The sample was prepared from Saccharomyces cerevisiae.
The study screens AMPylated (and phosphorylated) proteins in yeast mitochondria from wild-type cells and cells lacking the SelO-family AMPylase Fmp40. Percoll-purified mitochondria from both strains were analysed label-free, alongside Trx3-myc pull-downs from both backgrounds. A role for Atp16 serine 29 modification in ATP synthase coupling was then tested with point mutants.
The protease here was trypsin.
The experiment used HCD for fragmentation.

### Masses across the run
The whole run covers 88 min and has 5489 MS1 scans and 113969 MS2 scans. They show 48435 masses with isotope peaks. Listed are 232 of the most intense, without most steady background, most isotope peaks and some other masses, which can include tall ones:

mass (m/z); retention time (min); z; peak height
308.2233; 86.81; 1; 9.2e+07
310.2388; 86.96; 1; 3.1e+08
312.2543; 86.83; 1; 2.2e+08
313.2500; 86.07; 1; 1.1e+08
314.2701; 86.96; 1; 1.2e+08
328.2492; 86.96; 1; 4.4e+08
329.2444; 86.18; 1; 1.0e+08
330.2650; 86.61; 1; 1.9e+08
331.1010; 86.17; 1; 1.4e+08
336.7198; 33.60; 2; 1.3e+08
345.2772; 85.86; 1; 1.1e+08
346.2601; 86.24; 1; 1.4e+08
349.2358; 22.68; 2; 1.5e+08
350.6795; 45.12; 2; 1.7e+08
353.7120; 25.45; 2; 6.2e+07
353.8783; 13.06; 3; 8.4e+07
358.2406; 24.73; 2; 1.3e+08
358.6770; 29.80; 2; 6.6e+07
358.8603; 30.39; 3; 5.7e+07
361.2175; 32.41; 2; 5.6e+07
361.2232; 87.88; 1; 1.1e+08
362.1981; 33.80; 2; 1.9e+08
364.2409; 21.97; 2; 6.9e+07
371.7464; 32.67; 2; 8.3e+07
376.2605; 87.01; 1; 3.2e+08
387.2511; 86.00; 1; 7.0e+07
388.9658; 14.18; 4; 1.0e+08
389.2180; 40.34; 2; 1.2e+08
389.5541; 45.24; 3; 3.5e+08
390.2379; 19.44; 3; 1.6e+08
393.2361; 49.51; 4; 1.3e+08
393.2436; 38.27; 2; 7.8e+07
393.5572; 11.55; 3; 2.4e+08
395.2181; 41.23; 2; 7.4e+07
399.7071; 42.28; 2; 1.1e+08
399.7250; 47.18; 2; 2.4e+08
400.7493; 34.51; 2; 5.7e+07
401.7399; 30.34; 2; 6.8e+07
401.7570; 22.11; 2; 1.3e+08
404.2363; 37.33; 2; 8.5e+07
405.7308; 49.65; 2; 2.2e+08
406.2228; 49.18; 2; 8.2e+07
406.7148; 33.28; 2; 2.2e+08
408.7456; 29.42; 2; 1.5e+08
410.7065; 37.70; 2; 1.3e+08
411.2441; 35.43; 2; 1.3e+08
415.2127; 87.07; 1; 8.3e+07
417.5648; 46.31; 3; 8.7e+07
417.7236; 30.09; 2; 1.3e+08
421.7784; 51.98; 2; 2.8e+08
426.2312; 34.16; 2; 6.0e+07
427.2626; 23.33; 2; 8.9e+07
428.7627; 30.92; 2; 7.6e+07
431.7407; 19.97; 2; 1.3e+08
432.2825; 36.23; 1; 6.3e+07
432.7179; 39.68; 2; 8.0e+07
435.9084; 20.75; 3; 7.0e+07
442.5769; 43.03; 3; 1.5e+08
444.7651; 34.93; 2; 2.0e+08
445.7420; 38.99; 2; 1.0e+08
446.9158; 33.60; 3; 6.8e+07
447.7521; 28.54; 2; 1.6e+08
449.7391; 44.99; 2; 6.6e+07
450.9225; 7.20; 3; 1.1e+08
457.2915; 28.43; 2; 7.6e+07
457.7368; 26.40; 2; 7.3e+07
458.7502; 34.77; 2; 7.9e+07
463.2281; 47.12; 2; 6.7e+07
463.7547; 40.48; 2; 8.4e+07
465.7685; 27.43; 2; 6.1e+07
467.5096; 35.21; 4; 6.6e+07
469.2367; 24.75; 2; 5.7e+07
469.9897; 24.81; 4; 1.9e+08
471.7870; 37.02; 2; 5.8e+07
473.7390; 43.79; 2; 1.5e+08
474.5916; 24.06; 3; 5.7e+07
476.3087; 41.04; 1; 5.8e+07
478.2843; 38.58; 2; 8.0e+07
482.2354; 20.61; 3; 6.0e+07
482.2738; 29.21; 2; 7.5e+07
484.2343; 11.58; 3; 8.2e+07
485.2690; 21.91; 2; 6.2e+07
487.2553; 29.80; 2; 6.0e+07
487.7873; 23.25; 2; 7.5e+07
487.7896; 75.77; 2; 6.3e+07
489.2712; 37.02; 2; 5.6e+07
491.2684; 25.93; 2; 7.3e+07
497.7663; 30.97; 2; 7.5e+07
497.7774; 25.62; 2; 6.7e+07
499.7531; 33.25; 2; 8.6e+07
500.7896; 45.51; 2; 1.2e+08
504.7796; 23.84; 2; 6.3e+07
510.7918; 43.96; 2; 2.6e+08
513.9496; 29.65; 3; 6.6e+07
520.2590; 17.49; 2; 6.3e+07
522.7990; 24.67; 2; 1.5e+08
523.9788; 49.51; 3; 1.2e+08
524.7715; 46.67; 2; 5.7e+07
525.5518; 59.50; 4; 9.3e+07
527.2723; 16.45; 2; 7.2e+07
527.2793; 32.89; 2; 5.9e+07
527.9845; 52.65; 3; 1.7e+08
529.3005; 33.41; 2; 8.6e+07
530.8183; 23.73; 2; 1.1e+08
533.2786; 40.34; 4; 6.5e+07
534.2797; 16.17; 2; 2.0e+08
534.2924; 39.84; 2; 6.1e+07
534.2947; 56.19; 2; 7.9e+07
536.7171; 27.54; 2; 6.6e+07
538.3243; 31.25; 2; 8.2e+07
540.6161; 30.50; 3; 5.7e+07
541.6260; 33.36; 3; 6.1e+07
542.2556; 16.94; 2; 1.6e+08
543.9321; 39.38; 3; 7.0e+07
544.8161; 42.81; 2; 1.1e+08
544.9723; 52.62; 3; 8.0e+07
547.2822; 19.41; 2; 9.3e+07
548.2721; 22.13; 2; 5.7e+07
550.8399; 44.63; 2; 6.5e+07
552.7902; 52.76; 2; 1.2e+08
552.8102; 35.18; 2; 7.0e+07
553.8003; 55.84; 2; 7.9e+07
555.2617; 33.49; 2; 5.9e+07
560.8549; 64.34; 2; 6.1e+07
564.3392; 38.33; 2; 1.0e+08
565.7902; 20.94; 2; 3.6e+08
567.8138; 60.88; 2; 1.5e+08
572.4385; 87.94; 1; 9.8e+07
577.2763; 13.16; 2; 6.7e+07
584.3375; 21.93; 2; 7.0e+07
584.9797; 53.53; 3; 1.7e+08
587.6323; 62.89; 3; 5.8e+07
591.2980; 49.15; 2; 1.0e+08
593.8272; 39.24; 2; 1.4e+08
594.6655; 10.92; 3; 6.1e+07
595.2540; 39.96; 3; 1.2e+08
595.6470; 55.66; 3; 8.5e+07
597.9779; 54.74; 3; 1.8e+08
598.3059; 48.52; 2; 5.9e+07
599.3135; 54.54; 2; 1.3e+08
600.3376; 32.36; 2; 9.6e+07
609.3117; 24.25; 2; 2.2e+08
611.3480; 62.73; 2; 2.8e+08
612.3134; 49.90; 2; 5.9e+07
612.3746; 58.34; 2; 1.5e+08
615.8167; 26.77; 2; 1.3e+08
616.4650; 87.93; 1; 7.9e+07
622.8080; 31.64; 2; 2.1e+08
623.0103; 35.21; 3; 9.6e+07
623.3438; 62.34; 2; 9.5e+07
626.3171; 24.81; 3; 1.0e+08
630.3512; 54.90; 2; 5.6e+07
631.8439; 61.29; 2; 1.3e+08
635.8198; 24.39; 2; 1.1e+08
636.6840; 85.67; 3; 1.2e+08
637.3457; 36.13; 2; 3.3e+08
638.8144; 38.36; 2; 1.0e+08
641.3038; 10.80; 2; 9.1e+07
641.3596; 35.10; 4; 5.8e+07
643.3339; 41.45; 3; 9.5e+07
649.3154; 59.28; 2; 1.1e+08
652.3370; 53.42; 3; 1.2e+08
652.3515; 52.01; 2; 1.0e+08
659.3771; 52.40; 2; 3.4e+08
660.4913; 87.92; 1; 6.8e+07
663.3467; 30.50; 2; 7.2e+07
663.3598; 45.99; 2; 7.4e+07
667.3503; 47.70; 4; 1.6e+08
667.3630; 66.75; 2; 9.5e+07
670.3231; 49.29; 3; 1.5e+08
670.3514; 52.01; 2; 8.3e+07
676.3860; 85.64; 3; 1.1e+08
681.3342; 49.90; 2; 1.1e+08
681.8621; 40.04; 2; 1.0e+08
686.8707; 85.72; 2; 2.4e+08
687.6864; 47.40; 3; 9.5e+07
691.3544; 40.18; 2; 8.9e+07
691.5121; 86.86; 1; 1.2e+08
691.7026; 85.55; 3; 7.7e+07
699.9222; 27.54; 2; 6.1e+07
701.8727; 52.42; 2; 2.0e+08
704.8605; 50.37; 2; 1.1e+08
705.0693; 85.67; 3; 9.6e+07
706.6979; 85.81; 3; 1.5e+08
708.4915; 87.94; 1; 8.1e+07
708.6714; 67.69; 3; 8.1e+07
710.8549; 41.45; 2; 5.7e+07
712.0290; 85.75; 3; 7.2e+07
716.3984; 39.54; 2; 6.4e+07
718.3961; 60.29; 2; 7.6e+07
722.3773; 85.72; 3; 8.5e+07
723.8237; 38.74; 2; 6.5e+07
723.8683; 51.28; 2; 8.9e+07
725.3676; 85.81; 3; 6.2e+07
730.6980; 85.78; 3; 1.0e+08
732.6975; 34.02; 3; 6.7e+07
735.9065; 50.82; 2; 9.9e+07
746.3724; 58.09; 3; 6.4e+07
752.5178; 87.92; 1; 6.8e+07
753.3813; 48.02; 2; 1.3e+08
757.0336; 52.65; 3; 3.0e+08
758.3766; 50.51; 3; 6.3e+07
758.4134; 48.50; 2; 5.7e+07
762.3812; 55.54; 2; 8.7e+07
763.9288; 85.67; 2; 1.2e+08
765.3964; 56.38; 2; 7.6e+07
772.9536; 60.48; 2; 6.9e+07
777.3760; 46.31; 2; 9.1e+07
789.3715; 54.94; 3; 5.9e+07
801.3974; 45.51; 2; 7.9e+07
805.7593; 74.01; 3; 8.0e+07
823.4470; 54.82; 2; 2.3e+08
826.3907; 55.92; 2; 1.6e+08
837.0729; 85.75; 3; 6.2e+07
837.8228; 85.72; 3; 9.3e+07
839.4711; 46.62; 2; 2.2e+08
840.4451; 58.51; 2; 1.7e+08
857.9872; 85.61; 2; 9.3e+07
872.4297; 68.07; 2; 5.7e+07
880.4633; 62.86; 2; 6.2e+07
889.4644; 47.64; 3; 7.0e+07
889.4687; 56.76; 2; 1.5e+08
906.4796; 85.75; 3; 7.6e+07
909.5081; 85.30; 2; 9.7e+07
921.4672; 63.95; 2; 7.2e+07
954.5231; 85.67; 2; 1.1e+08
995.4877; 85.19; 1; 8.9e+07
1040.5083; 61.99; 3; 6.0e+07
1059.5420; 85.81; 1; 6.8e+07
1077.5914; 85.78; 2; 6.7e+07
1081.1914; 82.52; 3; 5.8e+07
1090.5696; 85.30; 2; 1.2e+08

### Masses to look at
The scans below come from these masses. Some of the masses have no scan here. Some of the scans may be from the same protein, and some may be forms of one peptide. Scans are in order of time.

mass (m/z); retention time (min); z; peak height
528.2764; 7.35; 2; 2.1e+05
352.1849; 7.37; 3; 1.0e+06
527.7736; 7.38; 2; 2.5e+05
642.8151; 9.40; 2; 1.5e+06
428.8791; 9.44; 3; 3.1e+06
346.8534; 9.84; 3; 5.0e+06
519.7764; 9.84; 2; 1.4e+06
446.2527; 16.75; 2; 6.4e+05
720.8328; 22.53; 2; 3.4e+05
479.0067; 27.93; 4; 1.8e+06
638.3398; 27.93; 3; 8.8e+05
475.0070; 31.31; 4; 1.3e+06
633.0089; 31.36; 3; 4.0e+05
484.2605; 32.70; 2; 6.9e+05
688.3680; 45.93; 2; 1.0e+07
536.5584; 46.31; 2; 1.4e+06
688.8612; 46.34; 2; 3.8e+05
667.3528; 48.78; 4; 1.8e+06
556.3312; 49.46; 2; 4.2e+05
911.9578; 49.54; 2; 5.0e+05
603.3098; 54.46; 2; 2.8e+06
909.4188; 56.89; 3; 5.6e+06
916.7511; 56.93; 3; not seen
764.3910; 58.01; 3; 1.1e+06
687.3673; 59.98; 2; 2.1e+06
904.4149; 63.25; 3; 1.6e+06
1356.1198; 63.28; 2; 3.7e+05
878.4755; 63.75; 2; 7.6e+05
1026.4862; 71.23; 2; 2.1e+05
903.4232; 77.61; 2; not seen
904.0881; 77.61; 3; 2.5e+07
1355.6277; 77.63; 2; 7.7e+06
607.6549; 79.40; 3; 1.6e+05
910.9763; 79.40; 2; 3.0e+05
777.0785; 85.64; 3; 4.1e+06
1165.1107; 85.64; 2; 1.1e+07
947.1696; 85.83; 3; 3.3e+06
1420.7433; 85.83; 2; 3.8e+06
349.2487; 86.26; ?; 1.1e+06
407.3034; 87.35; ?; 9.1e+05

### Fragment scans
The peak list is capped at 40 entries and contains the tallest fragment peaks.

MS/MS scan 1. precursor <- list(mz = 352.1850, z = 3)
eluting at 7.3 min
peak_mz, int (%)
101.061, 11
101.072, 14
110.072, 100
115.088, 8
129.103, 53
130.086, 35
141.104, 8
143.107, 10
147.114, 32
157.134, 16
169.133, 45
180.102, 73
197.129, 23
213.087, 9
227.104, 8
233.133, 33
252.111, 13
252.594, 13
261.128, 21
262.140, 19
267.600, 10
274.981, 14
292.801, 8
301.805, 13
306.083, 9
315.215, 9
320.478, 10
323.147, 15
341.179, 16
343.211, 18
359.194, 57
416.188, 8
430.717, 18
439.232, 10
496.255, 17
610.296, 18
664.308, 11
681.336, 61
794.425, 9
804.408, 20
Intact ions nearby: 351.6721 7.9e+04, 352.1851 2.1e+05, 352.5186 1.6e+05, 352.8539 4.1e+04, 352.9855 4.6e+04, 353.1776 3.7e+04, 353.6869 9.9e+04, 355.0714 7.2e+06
Best hit: IM[+15.9949]LANHPDK, probability 99%
From: Mitochondrial import inner membrane translocase subunit TIM14 (PAM18, Q07914)
Ion assignments:
110.072: imm H
129.103: y1-H2O
130.086: y1-NH3
147.114: y1
180.102: y3(2+)
197.129: b2-CH4SO
213.087: int. PD
233.133: a2
252.111: int. NH
261.128: b2
262.140: y2
323.147: int. ANH
341.179: y3-H2O
359.194: y3
496.255: y4
610.296: y5
664.308: y6-NH3
681.336: y6
794.425: y7

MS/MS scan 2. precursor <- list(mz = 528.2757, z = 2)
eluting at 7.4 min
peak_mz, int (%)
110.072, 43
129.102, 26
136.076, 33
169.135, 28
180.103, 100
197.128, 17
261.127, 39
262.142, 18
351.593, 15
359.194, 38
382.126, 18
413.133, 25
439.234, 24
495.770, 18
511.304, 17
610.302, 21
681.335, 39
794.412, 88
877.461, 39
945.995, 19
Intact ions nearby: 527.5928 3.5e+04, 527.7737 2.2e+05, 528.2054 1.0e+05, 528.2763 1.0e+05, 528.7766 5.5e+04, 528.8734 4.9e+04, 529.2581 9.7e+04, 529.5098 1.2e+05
Best hit: IM[+15.9949]LANHPDK at M+1, probability 99%
From: Mitochondrial import inner membrane translocase subunit TIM14 (PAM18, Q07914)
Ion assignments:
110.072: imm H
129.102: y1-H2O
197.128: b2-CH4SO
261.127: b2
262.142: y2
359.194: y3
610.302: y5
681.335: y6
794.412: y7
877.461: y8-CH4SO

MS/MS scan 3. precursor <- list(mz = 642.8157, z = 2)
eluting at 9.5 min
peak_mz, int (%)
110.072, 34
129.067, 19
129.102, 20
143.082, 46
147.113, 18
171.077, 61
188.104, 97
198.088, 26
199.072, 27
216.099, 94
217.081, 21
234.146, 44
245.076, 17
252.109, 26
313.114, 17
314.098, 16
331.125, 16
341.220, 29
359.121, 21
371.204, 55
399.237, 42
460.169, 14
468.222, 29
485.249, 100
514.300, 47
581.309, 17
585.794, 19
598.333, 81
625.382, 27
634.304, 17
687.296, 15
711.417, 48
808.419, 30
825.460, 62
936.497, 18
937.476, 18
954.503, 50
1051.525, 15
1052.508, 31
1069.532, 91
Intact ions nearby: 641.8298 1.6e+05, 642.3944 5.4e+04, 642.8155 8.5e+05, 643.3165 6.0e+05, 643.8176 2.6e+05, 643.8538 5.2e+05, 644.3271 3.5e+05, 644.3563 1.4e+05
Best hit: NTDENLINHSK, probability 99%
From: NifU-like protein, mitochondrial (NFU1, P32860)
Ion assignments:
110.072: imm H
129.102: y1-H2O
147.113: y1
188.104: a2
198.088: b2-H2O
199.072: b2-NH3
216.099: b2
217.081: int. TD
234.146: y2
245.076: int. DE
252.109: int. NH
313.114: b3-H2O
314.098: b3-NH3
331.125: b3
341.220: int. NLI
359.121: int. DEN
371.204: y3
460.169: b4
468.222: y4-NH3
485.249: y4
581.309: y5-NH3
585.794: y10(2+)
598.333: y5
634.304: parent-NH3(2+)
687.296: b6
711.417: y6
825.460: y7
936.497: y8-H2O
937.476: y8-NH3
954.503: y8
1051.525: y9-H2O
1052.508: y9-NH3
1069.532: y9

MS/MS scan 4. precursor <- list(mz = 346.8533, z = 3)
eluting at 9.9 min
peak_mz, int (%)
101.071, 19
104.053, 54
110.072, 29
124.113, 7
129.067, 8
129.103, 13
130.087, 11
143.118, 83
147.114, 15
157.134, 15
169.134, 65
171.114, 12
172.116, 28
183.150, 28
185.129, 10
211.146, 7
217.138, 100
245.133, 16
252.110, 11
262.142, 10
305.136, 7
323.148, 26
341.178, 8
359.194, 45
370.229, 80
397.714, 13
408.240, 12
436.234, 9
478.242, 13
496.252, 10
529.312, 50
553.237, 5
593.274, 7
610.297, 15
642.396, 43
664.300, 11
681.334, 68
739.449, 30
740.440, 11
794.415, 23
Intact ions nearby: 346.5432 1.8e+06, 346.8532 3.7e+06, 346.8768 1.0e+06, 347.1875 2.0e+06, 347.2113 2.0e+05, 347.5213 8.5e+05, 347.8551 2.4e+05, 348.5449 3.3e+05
Against scan 1, this peptide measures about 16.00 Da lighter. Recurring here: that scan's y1, y2, y3, y4, y5, y6 and y7. Moved by the same mass: that scan's b2 to 245.133.
Best hit: IMLANHPDK, probability 99%
From: Mitochondrial import inner membrane translocase subunit TIM14 (PAM18, Q07914)
Ion assignments:
104.053: imm M
110.072: imm H
129.103: y1-H2O
130.087: y1-NH3
147.114: y1
157.134: int. LA-CO
185.129: int. LA
217.138: a2
245.133: b2
252.110: int. NH
262.142: y2
323.148: int. ANH
341.178: parent-NH3(3+)
359.194: y3
397.714: y7(2+)
436.234: int. LANH
478.242: y4-H2O
496.252: y4
593.274: y5-NH3
610.297: y5
681.334: y6
794.415: y7

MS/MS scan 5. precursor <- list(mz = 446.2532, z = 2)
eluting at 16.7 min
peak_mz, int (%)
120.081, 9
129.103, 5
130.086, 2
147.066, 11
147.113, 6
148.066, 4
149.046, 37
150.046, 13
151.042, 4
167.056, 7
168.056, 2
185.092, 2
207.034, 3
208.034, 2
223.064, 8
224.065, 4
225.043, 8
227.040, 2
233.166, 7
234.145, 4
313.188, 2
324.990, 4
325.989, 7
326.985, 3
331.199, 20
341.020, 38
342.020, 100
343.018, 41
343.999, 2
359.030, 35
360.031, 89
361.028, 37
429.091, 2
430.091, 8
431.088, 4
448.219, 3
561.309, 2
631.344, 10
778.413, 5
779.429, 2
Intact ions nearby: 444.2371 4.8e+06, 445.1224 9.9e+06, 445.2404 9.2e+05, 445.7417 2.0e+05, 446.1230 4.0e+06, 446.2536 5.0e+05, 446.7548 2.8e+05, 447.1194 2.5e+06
Best hit: LFGKDPSK, probability 85%
From: Import motor subunit, mitochondrial (SSC1, P0CS90)
Ion assignments:
120.081: imm F
129.103: y1-H2O
130.086: y1-NH3
147.113: y1
233.166: a2
234.145: y2
313.188: y3-H2O
331.199: y3
561.309: b5
631.344: y6
778.413: y7

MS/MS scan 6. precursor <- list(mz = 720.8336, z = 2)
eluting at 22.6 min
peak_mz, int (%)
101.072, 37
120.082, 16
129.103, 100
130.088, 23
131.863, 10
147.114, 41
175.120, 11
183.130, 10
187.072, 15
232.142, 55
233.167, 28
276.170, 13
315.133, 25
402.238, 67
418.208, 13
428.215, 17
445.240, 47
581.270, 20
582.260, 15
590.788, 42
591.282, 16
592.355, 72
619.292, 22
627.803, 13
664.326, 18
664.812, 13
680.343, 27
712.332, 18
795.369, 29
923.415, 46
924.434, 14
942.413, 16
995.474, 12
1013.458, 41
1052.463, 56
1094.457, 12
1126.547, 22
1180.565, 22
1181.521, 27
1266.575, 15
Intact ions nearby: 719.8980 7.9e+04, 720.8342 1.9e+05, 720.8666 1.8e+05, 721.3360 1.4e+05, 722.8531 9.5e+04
Best hit: ADQLANDTENSIK with a sodium ion in place of a proton (+21.982 Da) (unlocalised), probability 45%; or ADQLANDTENSLK + a sodium ion in place of a proton (+21.982 Da) (site open), probability 45%
From: Import motor subunit, mitochondrial (SSC1, P0CS90) (or a close relative)
Ion assignments (top candidate):
101.072: imm Q
129.103: y1-H2O
130.088: y1-NH3
147.114: y1
187.072: b2
315.133: b3
428.215: b4
619.292: y11-NH3(2+)
627.803: y11(2+)
712.332: parent-NH3(2+)
942.413: y8
1013.458: y9
1094.457: b10
1126.547: y10

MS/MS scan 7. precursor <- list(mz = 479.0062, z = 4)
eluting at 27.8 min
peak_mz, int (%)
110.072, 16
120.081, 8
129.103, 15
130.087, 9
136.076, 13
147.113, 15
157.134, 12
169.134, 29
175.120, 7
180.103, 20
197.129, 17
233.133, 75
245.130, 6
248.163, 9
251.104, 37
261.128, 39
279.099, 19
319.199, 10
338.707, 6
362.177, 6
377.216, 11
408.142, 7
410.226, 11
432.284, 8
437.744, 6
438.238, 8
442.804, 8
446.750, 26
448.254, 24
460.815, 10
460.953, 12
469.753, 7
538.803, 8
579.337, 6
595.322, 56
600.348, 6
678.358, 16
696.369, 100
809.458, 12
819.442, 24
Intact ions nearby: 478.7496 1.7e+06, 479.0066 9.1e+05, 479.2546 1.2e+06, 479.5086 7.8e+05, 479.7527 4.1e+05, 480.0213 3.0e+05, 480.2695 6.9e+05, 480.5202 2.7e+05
Best hit: IM[+15.9949]LANHPDKGGSPFLATK, probability 90%
From: Mitochondrial import inner membrane translocase subunit TIM14 (PAM18, Q07914)
Ion assignments:
110.072: imm H
120.081: imm F
129.103: y1-H2O
130.087: y1-NH3
147.113: y1
197.129: b2-CH4SO
233.133: a2
248.163: y2
261.128: b2
319.199: y3
338.707: y6(2+)
432.284: y4

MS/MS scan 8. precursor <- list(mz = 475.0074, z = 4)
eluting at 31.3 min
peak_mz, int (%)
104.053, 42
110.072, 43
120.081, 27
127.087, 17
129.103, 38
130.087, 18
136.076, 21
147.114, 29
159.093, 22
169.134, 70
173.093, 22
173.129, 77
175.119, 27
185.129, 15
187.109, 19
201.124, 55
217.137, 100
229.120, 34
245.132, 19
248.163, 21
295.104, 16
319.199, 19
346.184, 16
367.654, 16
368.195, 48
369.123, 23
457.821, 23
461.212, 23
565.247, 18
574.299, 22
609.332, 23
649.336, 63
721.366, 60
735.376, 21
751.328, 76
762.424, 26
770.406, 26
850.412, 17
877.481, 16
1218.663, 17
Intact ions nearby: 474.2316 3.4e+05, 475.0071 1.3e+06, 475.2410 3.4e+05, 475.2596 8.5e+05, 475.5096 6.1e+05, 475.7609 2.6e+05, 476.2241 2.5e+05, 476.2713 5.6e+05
Against scan 7, the neutral mass is about 16.00 Da lighter. Shared peaks include that scan's y1, y2 and y3. Moved by the same mass: that scan's b2 to 245.132.
Best hit: IMLANHPDKGGSPFLATK, probability 90%
From: Mitochondrial import inner membrane translocase subunit TIM14 (PAM18, Q07914)
Ion assignments:
104.053: imm M
110.072: imm H
120.081: imm F
129.103: y1-H2O
130.087: y1-NH3
147.114: y1
217.137: a2
245.132: b2
248.163: y2
319.199: y3
609.332: y12(2+)
770.406: y15(2+)
877.481: y9

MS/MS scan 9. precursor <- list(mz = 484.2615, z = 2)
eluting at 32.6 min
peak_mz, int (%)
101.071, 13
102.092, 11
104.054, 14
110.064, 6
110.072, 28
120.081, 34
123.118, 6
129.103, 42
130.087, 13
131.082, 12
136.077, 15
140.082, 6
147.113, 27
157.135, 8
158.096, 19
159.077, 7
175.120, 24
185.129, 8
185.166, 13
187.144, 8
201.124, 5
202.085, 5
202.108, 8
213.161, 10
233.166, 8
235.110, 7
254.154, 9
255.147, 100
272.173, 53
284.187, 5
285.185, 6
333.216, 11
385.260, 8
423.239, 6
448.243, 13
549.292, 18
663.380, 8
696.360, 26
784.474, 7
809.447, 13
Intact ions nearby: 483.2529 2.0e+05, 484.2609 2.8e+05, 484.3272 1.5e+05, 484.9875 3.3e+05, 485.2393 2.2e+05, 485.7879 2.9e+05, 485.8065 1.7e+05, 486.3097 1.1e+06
Best hit: GTLFTN[+0.9840]SVK, probability 99%
From: Mitochondrial carnitine carrier (CRC1, Q12289)
Ion assignments:
120.081: imm F
129.103: y1-H2O
130.087: y1-NH3
131.082: a2
147.113: y1
159.077: b2
254.154: b3-H2O
333.216: y3
448.243: y4
549.292: y5
696.360: y6
809.447: y7

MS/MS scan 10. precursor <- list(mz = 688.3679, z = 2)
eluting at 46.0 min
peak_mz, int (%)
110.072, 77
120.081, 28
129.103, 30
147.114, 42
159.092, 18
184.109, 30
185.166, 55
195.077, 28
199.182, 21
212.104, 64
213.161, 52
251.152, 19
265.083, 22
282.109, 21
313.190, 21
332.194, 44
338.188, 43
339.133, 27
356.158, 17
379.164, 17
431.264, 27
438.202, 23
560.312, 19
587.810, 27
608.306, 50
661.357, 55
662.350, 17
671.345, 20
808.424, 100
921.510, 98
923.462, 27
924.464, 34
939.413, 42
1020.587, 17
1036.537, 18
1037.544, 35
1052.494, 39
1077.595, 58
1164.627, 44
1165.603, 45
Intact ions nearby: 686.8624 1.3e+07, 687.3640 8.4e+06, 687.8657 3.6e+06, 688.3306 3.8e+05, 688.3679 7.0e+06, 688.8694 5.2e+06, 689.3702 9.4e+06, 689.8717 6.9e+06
Best hit: NPSGVLFTEVNAK, probability 99%
From: Large ribosomal subunit protein mL57 (MRPL15, P36523)
Ion assignments:
120.081: imm F
129.103: y1-H2O
147.114: y1
184.109: a2
185.166: int. VL-CO
195.077: b2-NH3
212.104: b2
213.161: int. VL
282.109: b3-NH3
332.194: y3
339.133: b4-NH3
356.158: b4
431.264: y4
438.202: b5-NH3
560.312: y5
661.357: y6
808.424: y7
921.510: y8
1020.587: y9
1077.595: y10
1164.627: y11

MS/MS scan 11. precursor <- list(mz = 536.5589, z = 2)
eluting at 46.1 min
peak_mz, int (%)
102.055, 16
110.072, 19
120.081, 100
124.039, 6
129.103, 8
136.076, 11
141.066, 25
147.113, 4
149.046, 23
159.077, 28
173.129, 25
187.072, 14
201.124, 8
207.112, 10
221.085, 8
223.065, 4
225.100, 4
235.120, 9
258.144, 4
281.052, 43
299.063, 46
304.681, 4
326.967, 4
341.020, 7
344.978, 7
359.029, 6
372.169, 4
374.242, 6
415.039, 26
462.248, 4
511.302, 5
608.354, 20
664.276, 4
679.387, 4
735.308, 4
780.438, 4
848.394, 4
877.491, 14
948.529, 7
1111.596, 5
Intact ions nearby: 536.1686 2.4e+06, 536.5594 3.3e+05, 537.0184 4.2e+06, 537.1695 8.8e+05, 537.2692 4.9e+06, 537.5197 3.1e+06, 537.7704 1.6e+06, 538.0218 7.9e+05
Best hit: not identified
Seems to contain ions of: GEFSLEFSHYAPTAPHVQK, charge 4, m/z 537.02; its peaks: y1 147.113, b2 187.072, y3 374.242, y4 511.302, y5 608.354, y6 679.387, y7 780.438, y8 877.491, y9 948.529, y10 1111.596

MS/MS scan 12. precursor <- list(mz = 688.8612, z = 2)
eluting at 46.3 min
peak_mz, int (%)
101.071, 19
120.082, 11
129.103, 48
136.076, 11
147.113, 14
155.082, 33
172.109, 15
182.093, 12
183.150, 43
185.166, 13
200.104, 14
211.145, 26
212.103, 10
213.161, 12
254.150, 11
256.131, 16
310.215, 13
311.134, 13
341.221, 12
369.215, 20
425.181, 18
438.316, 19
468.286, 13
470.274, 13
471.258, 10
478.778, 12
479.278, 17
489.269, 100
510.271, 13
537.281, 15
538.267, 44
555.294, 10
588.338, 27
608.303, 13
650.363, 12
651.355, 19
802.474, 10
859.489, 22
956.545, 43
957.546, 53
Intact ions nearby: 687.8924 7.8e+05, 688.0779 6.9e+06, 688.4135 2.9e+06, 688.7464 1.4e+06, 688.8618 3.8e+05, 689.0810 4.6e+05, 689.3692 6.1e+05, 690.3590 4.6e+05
Best hit: VSRQM[+15.9949]LGHFASK, probability 25%
Ion assignments:
101.071: imm Q
120.082: imm F
129.103: y1-H2O
147.113: y1
471.258: b4

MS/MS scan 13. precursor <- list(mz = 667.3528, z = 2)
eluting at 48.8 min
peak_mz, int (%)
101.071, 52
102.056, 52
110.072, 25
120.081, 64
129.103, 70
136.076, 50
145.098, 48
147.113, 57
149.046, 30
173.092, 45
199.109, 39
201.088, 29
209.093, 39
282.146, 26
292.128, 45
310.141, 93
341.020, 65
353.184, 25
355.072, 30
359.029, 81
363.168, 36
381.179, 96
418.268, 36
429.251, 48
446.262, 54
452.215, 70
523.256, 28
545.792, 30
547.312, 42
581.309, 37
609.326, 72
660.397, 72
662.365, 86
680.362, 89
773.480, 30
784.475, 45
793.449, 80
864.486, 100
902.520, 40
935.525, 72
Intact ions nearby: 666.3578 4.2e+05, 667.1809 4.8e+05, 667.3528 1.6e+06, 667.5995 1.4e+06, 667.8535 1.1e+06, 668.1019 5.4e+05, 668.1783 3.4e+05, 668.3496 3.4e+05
Best hit: EPTAAALAYGLEK, probability 90%
From: Import motor subunit, mitochondrial (SSC1, P0CS90)
Ion assignments:
102.056: a1
129.103: y1-H2O
136.076: imm Y
145.098: int. TA-CO
147.113: y1
173.092: int. TA
199.109: a2
209.093: b2-H2O
292.128: int. AYG
310.141: b3-H2O
381.179: b4-H2O
446.262: y4
452.215: b5-H2O
523.256: b6-H2O
545.792: y11-NH3(2+)
609.326: y5
680.362: y6
793.449: y7
864.486: y8
935.525: y9

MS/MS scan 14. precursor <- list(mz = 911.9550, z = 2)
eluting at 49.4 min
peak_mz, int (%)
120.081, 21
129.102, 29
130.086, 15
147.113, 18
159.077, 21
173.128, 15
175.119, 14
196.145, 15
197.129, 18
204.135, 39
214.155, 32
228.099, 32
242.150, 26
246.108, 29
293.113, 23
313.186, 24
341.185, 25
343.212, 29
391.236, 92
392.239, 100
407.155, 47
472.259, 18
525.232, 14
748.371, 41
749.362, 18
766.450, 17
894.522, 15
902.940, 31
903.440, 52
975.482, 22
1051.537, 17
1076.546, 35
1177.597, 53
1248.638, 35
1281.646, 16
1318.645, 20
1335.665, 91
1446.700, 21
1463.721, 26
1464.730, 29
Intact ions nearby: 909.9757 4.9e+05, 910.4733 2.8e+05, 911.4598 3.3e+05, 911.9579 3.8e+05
Best hit: QLANDTENSIKEFEGK, probability 40%; or QLANDTENSLKEFEGK, probability 40%
From: Import motor subunit, mitochondrial (SSC1, P0CS90) (or a close relative), if the peptide is right
Ion assignments (top candidate):
120.081: imm F
129.102: y1-H2O
130.086: y1-NH3
147.113: y1
204.135: y2
214.155: a2
242.150: b2
313.186: b3
525.232: b5-NH3
902.940: parent-H2O(2+)
903.440: parent-NH3(2+)
1051.537: y9
1281.646: y11

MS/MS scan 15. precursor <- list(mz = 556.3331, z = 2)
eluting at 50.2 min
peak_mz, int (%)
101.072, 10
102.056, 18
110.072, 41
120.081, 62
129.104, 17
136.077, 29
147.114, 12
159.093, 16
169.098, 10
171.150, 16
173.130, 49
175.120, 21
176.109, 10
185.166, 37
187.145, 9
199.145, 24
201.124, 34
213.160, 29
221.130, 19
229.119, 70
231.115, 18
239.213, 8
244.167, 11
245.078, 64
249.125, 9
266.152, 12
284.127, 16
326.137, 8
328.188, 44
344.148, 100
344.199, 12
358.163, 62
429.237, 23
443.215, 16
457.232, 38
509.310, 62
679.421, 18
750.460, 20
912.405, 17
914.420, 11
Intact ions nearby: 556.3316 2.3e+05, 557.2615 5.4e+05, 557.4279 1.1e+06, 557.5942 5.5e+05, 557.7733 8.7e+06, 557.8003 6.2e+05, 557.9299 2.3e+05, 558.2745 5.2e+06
Best hit: FTLAGIPPAPK, probability 99%
From: Import motor subunit, mitochondrial (SSC1, P0CS90) (or a close relative)
Ion assignments:
120.081: imm F
129.104: y1-H2O
147.114: y1
221.130: a2
231.115: b2-H2O
244.167: y2
249.125: b2
266.152: int. PPA
344.199: b3-H2O
509.310: y5
679.421: y7
750.460: y8

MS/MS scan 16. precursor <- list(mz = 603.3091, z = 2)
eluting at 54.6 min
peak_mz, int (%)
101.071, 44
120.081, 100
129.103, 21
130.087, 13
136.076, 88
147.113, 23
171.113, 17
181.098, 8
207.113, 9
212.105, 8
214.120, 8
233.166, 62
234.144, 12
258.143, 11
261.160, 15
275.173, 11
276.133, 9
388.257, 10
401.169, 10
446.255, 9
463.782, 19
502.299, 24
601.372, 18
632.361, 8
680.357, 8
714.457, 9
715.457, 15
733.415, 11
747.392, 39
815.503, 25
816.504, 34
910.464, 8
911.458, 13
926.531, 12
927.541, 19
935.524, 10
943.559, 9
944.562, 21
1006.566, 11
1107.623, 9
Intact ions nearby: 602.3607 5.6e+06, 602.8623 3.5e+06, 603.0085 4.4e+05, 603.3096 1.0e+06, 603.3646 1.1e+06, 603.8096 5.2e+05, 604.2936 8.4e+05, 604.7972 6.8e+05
Best hit: [-17.0265]-QLAYGEDVISK, probability 90%
From: NifU-like protein, mitochondrial (NFU1, P32860)
Ion assignments:
101.071: imm Q
129.103: y1-H2O
130.087: y1-NH3
136.076: imm Y
147.113: y1
207.113: b2-H2O
234.144: y2
401.169: int. GEDV
747.392: y7
910.464: y8

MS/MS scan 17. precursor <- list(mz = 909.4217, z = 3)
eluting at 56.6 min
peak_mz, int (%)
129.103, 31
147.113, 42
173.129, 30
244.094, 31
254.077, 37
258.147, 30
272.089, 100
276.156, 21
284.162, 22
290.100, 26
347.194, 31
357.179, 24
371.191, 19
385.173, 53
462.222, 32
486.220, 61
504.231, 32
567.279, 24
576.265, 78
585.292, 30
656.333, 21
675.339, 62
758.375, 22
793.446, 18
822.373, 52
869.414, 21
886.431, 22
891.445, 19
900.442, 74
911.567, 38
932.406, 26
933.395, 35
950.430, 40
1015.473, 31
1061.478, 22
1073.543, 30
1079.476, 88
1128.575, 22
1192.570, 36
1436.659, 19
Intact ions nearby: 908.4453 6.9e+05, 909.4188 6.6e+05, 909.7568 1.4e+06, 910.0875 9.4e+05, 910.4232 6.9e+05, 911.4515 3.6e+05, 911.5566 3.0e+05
Best hit: DSSITVAGSSGLSENEIEQM[+15.9949]VNDAEK, probability 90%
From: Import motor subunit, mitochondrial (SSC1, P0CS90)
Ion assignments:
129.103: y1-H2O
147.113: y1
244.094: int. EN
258.147: y2-H2O
272.089: b3-H2O
276.156: y2
290.100: b3
347.194: y3
357.179: int. NEI
371.191: int. IEQ
385.173: b4-H2O
462.222: y4
486.220: b5-H2O
504.231: b5
576.265: y5
585.292: b6-H2O
656.333: b7-H2O
675.339: y6
758.375: y7-CH4SO
822.373: y7
886.431: y8-CH4SO
932.406: y8-H2O
933.395: y8-NH3
950.430: y8
1015.473: y9-CH4SO
1061.478: y9-H2O
1079.476: y9
1192.570: y10

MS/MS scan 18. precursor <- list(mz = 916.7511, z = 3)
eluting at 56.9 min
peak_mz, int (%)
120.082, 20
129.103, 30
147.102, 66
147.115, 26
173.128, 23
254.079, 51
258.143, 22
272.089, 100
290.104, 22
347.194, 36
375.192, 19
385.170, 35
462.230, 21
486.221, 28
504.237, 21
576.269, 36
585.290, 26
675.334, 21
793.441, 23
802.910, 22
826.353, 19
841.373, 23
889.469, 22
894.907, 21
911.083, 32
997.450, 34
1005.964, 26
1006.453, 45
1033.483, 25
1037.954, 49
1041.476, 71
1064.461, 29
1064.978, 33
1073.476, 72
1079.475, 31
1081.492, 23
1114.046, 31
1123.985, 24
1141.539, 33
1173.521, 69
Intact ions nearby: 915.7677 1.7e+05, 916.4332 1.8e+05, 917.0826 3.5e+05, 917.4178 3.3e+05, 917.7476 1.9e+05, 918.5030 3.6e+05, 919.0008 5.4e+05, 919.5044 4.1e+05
Best hit: DSSITVAGSSGLSENEIEQM[+15.9949]VNDAEK with a sodium ion in place of a proton (+21.982 Da); the site is not settled, probability 40%
From: Import motor subunit, mitochondrial (SSC1, P0CS90), if the peptide is right
Ion assignments:
129.103: y1-H2O
147.115: y1
258.143: y2-H2O
272.089: b3-H2O
290.104: b3
347.194: y3
385.170: b4-H2O
462.230: y4
486.221: b5-H2O
504.237: b5
576.269: y5
585.290: b6-H2O
675.334: y6
911.083: parent-NH3(3+)
1037.954: y19(2+)
1041.476: y20-CH4SO(2+)
1064.461: y20-H2O(2+)
1064.978: y20-NH3(2+)
1073.476: y20(2+)
1079.475: y9
1141.539: y22-CH4SO(2+)
1173.521: y22(2+)

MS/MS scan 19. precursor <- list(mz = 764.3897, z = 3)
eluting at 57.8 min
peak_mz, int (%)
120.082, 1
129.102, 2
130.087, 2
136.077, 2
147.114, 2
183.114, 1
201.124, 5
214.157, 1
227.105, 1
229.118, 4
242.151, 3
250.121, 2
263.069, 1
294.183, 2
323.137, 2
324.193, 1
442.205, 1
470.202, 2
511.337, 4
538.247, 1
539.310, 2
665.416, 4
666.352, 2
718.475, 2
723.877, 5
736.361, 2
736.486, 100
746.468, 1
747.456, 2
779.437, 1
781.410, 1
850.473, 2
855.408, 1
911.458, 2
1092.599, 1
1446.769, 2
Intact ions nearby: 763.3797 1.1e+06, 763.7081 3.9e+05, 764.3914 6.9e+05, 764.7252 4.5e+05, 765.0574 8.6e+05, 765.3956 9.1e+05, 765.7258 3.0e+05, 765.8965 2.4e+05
Best hit: EVIQIM[+15.9949]DPEQEIALKEFDK, probability 99%
From: NifU-like protein, mitochondrial (NFU1, P32860)
Ion assignments:
120.082: imm F
129.102: y1-H2O
130.087: y1-NH3
147.114: y1
201.124: a2
229.118: b2
324.193: b3-H2O
538.247: y4
666.352: y5
723.877: y12(2+)
779.437: y6
781.410: y13(2+)
850.473: y7
911.458: y15(2+)
1092.599: y9
1446.769: y12

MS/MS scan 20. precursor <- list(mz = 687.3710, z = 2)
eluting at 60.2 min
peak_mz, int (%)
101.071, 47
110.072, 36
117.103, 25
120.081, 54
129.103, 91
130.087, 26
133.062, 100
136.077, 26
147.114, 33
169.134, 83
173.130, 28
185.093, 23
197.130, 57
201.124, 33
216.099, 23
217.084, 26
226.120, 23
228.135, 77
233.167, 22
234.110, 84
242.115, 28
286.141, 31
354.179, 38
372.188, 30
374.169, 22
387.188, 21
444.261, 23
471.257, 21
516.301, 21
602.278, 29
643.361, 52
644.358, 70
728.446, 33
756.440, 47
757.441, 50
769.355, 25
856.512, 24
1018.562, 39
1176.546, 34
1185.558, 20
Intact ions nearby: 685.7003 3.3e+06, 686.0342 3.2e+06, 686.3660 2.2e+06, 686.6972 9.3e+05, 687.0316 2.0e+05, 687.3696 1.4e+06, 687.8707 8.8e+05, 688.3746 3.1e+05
Best hit: VQGSVIGIDLGTTN, probability 90%
From: Import motor subunit, mitochondrial (SSC1, P0CS90)
Ion assignments:
101.071: imm Q
133.062: y1
216.099: y2-H2O
217.084: y2-NH3
228.135: b2
234.110: y2
286.141: int. GID
354.179: b4-H2O
372.188: b4
374.169: y4-H2O
387.188: int. DLGT
471.257: b5
602.278: y6-H2O

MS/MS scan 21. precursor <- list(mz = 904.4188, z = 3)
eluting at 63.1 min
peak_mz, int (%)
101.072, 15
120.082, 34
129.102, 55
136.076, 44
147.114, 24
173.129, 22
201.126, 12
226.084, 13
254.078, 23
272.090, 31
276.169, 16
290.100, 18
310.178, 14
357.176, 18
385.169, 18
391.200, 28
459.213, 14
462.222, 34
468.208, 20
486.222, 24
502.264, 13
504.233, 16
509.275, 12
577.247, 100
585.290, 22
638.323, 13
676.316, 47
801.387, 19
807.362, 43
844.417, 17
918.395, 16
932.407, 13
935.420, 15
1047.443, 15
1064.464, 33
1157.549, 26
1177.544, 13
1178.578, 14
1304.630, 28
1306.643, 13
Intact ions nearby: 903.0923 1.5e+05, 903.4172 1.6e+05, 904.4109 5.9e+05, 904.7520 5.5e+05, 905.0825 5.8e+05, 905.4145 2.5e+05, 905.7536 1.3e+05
Compared with scan 17, the neutral mass is about 15.01 Da lighter. Recurring here: that scan's b3, b5, y1 and y4. Moved by the same mass: that scan's y7 to 807.362, y8 to 935.420, y9 to 1064.464, y10 to 1177.544.
Best hit: DSSITVAGSSGLSENEIEQMVN[+0.9840]DAEK, probability 90%
From: Import motor subunit, mitochondrial (SSC1, P0CS90)
Ion assignments:
101.072: imm Q
129.102: y1-H2O
147.114: y1
173.129: int. SI-CO
201.126: int. SI
272.090: b3-H2O
290.100: b3
385.169: b4-H2O
459.213: y8-H2O(2+)
462.222: y4
468.208: y8(2+)
486.222: b5-H2O
504.233: b5
577.247: y5
585.290: b6-H2O
676.316: y6
807.362: y7
918.395: y8-NH3
935.420: y8
1047.443: y9-NH3
1064.464: y9
1177.544: y10

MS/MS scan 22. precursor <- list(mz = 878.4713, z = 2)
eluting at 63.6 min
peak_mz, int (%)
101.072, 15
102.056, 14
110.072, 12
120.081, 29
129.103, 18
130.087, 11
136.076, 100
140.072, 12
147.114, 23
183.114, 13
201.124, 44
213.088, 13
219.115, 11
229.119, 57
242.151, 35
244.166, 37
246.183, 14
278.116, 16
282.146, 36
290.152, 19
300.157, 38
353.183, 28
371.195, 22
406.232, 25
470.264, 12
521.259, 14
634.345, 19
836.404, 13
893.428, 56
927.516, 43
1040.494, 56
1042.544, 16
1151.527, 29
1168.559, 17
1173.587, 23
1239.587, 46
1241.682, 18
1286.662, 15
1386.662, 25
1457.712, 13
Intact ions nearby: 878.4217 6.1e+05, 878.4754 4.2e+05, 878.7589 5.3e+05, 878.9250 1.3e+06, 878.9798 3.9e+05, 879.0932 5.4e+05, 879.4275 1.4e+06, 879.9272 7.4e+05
Best hit: EVIQIMDPEQEIALK, probability 90%
From: NifU-like protein, mitochondrial (NFU1, P32860)
Ion assignments:
101.072: imm Q
102.056: a1
129.103: y1-H2O
130.087: y1-NH3
147.114: y1
201.124: a2
229.119: b2
353.183: int. QEI-H2O
371.195: int. QEI
470.264: b4
927.516: y8
1042.544: y9
1173.587: y10
1286.662: y11

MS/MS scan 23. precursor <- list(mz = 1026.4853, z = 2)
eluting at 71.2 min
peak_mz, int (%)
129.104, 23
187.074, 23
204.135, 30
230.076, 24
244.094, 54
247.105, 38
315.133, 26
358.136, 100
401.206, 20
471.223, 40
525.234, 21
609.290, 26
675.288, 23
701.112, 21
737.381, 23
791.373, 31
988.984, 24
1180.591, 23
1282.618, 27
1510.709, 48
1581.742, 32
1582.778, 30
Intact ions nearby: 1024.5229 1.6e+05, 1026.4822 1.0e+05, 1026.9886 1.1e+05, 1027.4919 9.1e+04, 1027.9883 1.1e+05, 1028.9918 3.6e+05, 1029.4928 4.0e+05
Best hit: [+43.0058]-ADQLANDTENSIKEFEGK, probability 20%; or [+43.0058]-ADQLANDTENSLKEFEGK, probability 20%
From: Import motor subunit, mitochondrial (SSC1, P0CS90) (or a close relative), if the peptide is right
Ion assignments (top candidate):
129.104: y1-H2O
187.074: int. EG
204.135: y2
230.076: b2
244.094: int. DQ
358.136: b3
471.223: b4
525.234: b5-NH3
609.290: y5
737.381: y6
791.373: y14(2+)
1180.591: y10
1510.709: y13
1581.742: y14

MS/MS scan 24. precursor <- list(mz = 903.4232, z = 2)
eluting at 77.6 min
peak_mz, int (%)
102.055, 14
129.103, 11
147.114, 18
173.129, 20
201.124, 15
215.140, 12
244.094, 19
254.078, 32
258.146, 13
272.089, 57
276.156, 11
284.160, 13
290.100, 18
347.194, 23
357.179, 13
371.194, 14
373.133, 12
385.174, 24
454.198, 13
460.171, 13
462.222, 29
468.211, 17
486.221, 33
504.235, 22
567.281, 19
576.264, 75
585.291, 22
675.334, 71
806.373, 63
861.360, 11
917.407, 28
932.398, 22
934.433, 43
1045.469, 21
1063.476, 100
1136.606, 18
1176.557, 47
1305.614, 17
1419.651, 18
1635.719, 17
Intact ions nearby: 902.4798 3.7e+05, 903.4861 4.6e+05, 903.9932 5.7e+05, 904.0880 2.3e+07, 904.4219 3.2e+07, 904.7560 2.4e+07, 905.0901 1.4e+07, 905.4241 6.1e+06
Compared with scan 17, the neutral mass is about 920.41 Da lighter. Shared peaks include that scan's y1, y2, y3, y4, y5 and y6.
Best hit: GLSENEIEQMVNDAEK, probability 99%
From: Import motor subunit, mitochondrial (SSC1, P0CS90)
Ion assignments:
102.055: imm E
129.103: y1-H2O
147.114: y1
173.129: int. LS-CO
201.124: int. LS
244.094: int. EN
258.146: b3
276.156: y2
347.194: y3
357.179: int. NEI
371.194: int. IEQ
460.171: int. SENE
462.222: y4
486.221: int. ENEI
576.264: y5
675.334: y6
806.373: y7
917.407: y8-NH3
934.433: y8
1045.469: y9-H2O
1063.476: y9
1176.557: y10
1305.614: y11
1419.651: y12
1635.719: y14

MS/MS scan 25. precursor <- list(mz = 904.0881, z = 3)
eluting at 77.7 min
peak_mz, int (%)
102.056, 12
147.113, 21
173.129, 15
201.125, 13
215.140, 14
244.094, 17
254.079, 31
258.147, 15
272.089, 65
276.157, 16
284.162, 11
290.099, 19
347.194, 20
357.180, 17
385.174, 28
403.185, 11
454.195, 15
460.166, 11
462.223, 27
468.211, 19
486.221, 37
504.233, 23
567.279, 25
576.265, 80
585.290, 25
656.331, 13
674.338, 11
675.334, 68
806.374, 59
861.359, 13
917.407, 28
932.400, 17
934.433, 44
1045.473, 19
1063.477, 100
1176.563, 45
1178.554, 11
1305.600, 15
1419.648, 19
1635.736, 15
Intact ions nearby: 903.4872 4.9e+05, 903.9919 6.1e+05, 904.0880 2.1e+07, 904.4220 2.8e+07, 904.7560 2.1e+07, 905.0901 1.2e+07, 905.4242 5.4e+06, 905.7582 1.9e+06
Relative to scan 21, the neutral mass is about 0.99 Da lighter. Shared peaks include scan 21's b3, b5, y1 and y4. Moved by the same mass: that scan's y5 to 576.265, y6 to 675.334, y7 to 806.374, y8 to 934.433, y9 to 1063.477.
Best hit: DSSITVAGSSGLSENEIEQMVNDAEK, probability 99%
From: Import motor subunit, mitochondrial (SSC1, P0CS90)
Ion assignments:
102.056: imm E
147.113: y1
173.129: int. SI-CO
201.125: int. SI
215.140: int. IT
244.094: int. EN
258.147: y2-H2O
272.089: b3-H2O
276.157: y2
290.099: b3
347.194: y3
357.180: int. NEI
385.174: b4-H2O
403.185: b4
460.166: int. SENE
462.223: y4
486.221: b5-H2O
504.233: b5
576.265: y5
585.290: b6-H2O
656.331: b7-H2O
674.338: b7
675.334: y6
806.374: y7
917.407: y8-NH3
934.433: y8
1045.473: y9-H2O
1063.477: y9
1176.563: y10
1305.600: y11
1419.648: y12
1635.736: y14

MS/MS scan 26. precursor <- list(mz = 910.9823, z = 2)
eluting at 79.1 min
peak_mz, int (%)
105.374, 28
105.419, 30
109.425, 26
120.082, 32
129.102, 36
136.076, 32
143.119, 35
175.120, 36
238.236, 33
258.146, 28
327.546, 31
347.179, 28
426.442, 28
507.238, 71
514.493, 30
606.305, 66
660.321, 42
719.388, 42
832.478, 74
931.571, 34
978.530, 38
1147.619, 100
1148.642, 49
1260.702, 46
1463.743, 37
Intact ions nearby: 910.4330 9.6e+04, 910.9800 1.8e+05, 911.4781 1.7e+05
Best hit: GLSTSDISEVLLVGGMSR, probability 90%
From: Import motor subunit, mitochondrial (SSC1, P0CS90)
Ion assignments:
143.119: a2
175.120: y1
258.146: b3
507.238: y5
606.305: y6
719.388: y7
832.478: y8
1147.619: y11
1260.702: y12

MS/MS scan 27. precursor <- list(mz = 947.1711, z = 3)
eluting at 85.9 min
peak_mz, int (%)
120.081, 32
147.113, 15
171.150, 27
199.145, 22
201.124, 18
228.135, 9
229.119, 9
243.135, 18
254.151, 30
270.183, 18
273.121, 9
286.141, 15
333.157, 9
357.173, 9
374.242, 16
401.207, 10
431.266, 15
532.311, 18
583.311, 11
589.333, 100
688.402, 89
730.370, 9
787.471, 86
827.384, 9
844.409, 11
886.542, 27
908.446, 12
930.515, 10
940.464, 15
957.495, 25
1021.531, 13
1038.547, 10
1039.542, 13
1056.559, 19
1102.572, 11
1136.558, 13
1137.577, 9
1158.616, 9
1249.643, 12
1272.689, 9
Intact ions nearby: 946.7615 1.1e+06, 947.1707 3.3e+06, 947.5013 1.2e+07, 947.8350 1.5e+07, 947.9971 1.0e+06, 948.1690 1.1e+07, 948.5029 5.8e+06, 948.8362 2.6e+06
Best hit: VVAVFDLGGGTFDISILDIDNGVFEVK, probability 60%
From: Import motor subunit, mitochondrial (SSC1, P0CS90), if the peptide is right
Ion assignments:
120.081: imm F
147.113: y1
171.150: a2
199.145: b2
270.183: b3
1039.542: y20-H2O(2+)

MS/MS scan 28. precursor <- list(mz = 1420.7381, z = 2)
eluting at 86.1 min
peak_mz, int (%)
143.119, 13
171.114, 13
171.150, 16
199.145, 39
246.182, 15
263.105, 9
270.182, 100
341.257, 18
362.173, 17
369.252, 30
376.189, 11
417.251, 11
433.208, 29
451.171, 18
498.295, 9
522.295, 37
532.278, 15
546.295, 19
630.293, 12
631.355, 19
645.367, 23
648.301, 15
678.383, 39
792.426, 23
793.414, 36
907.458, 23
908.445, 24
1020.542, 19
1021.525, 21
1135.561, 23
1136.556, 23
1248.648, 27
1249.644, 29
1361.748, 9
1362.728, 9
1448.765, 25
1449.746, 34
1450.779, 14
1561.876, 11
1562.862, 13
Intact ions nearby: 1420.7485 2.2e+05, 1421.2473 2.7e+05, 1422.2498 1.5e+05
Best hit: VVAVFDLGGGTFDISILDIDN[+0.9840]GVFEVK, probability 95%
From: Import motor subunit, mitochondrial (SSC1, P0CS90)
Ion assignments:
143.119: int. VA-CO
171.114: int. VA
171.150: a2
199.145: b2
246.182: y2
263.105: int. FD
270.182: b3
341.257: a4
362.173: int. VFD
369.252: b4
376.189: int. FDL
417.251: int. VAVF
433.208: int. AVFD
522.295: y4
631.355: b6
678.383: y6
793.414: y7
908.445: y8
1021.525: y9
1136.556: y10
1249.644: y11
1362.728: y12
1449.746: y13
1562.862: y14

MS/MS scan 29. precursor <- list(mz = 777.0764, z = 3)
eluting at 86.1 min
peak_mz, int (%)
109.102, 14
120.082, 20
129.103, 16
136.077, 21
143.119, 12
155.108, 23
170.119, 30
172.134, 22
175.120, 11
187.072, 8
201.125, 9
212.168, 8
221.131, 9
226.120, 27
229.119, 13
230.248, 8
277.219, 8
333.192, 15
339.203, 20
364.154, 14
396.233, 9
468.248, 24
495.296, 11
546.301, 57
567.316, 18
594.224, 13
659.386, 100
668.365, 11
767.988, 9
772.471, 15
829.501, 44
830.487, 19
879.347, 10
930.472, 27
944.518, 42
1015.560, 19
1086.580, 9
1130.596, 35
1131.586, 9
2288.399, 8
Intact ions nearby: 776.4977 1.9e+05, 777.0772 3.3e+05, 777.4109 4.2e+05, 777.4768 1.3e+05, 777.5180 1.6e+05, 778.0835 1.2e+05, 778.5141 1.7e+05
Best hit: GVPQIEVTFDIDADGIINVSAR, probability 90%
From: Import motor subunit, mitochondrial (SSC1, P0CS90)
Ion assignments:
120.082: imm F
129.103: a2
175.120: y1
187.072: int. DA
201.125: int. VT
226.120: int. PQ
229.119: int. EV
333.192: y3
339.203: int. PQI
364.154: int. TFD
468.248: int. PQIE
495.296: b5
546.301: y5
567.316: int. PQIEV
659.386: y6
668.365: int. PQIEVT
772.471: y7
829.501: y8
944.518: y9
1015.560: y10
1130.596: y11

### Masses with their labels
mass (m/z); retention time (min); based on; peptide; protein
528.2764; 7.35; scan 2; IM[+15.9949]LANHPDK at M+1; PAM18
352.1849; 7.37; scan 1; IM[+15.9949]LANHPDK; PAM18
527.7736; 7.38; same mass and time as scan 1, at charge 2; IM[+15.9949]LANHPDK; PAM18
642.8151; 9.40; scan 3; NTDENLINHSK; NFU1
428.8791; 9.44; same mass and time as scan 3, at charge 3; NTDENLINHSK; NFU1
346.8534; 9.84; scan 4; IMLANHPDK; PAM18
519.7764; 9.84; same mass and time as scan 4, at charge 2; IMLANHPDK; PAM18
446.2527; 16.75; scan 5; LFGKDPSK; SSC1
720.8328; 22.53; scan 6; ADQLANDTENSIK and a sodium ion in place of a proton (+21.982 Da), position not fixed by the fragments (I or L uncertain); SSC1 (or a close relative)
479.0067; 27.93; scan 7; IM[+15.9949]LANHPDKGGSPFLATK; PAM18
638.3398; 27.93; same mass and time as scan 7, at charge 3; IM[+15.9949]LANHPDKGGSPFLATK; PAM18
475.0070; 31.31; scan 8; IMLANHPDKGGSPFLATK; PAM18
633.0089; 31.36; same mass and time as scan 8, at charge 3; IMLANHPDKGGSPFLATK; PAM18
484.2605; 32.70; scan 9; GTLFTN[+0.9840]SVK; CRC1
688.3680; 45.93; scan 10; NPSGVLFTEVNAK; MRPL15
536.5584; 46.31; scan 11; unlabelled; -
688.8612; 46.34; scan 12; VSRQM[+15.9949]LGHFASK (only a guess); -
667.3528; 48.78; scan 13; EPTAAALAYGLEK; SSC1
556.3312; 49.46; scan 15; FTLAGIPPAPK; SSC1 (or a close relative)
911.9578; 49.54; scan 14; QLANDTENSIKEFEGK (only a guess); SSC1 (or a close relative), if the peptide is right
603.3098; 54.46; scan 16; [-17.0265]-QLAYGEDVISK; NFU1
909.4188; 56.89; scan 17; DSSITVAGSSGLSENEIEQM[+15.9949]VNDAEK; SSC1
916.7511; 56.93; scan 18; DSSITVAGSSGLSENEIEQM[+15.9949]VNDAEK, carrying a sodium ion in place of a proton (+21.982 Da) at an undetermined site (only a guess); SSC1, if the peptide is right
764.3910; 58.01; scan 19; EVIQIM[+15.9949]DPEQEIALKEFDK; NFU1
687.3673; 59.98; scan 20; VQGSVIGIDLGTTN; SSC1
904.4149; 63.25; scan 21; DSSITVAGSSGLSENEIEQMVN[+0.9840]DAEK; SSC1
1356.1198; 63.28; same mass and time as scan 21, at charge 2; DSSITVAGSSGLSENEIEQMVN[+0.9840]DAEK; SSC1
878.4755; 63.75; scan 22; EVIQIMDPEQEIALK; NFU1
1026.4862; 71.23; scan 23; [+43.0058]-ADQLANDTENSIKEFEGK (only a guess); SSC1 (or a close relative), if the peptide is right
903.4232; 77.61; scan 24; GLSENEIEQMVNDAEK; SSC1
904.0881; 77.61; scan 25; DSSITVAGSSGLSENEIEQMVNDAEK; SSC1
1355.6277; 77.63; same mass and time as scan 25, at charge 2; DSSITVAGSSGLSENEIEQMVNDAEK; SSC1
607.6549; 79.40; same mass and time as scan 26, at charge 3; GLSTSDISEVLLVGGMSR; SSC1
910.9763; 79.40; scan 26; GLSTSDISEVLLVGGMSR; SSC1
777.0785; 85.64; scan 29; GVPQIEVTFDIDADGIINVSAR; SSC1
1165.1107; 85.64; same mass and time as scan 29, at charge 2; GVPQIEVTFDIDADGIINVSAR; SSC1
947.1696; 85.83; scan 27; VVAVFDLGGGTFDISILDIDNGVFEVK (uncertain); SSC1, if the peptide is right
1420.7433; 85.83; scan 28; VVAVFDLGGGTFDISILDIDN[+0.9840]GVFEVK; SSC1
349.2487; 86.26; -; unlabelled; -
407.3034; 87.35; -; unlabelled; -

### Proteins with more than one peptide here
- Scans 1, 2, 4, 7 and 8: 2 peptides of Mitochondrial import inner membrane translocase subunit TIM14 (PAM18, Q07914). These scans cover residues 136-153 of its 168 residues.
- Scans 3, 16, 19 and 22: 4 peptides of NifU-like protein, mitochondrial (NFU1, P32860). These scans cover residues 57-67, 113-123 and 223-241 of its 256 residues.
- Scans 5, 6, 13, 15, 17, 20, 21, 24, 25, 26, 28 and 29: 10 peptides of Import motor subunit, mitochondrial (SSC1, P0CS90). These scans cover residues 28-41, 199-211, 216-242, 351-368, 379-386, 480-512, 519-544 and 562-574 of its 654 residues. 2 of the peptides could also come from a close relative. Scans 14, 18, 23 and 27 may belong here too.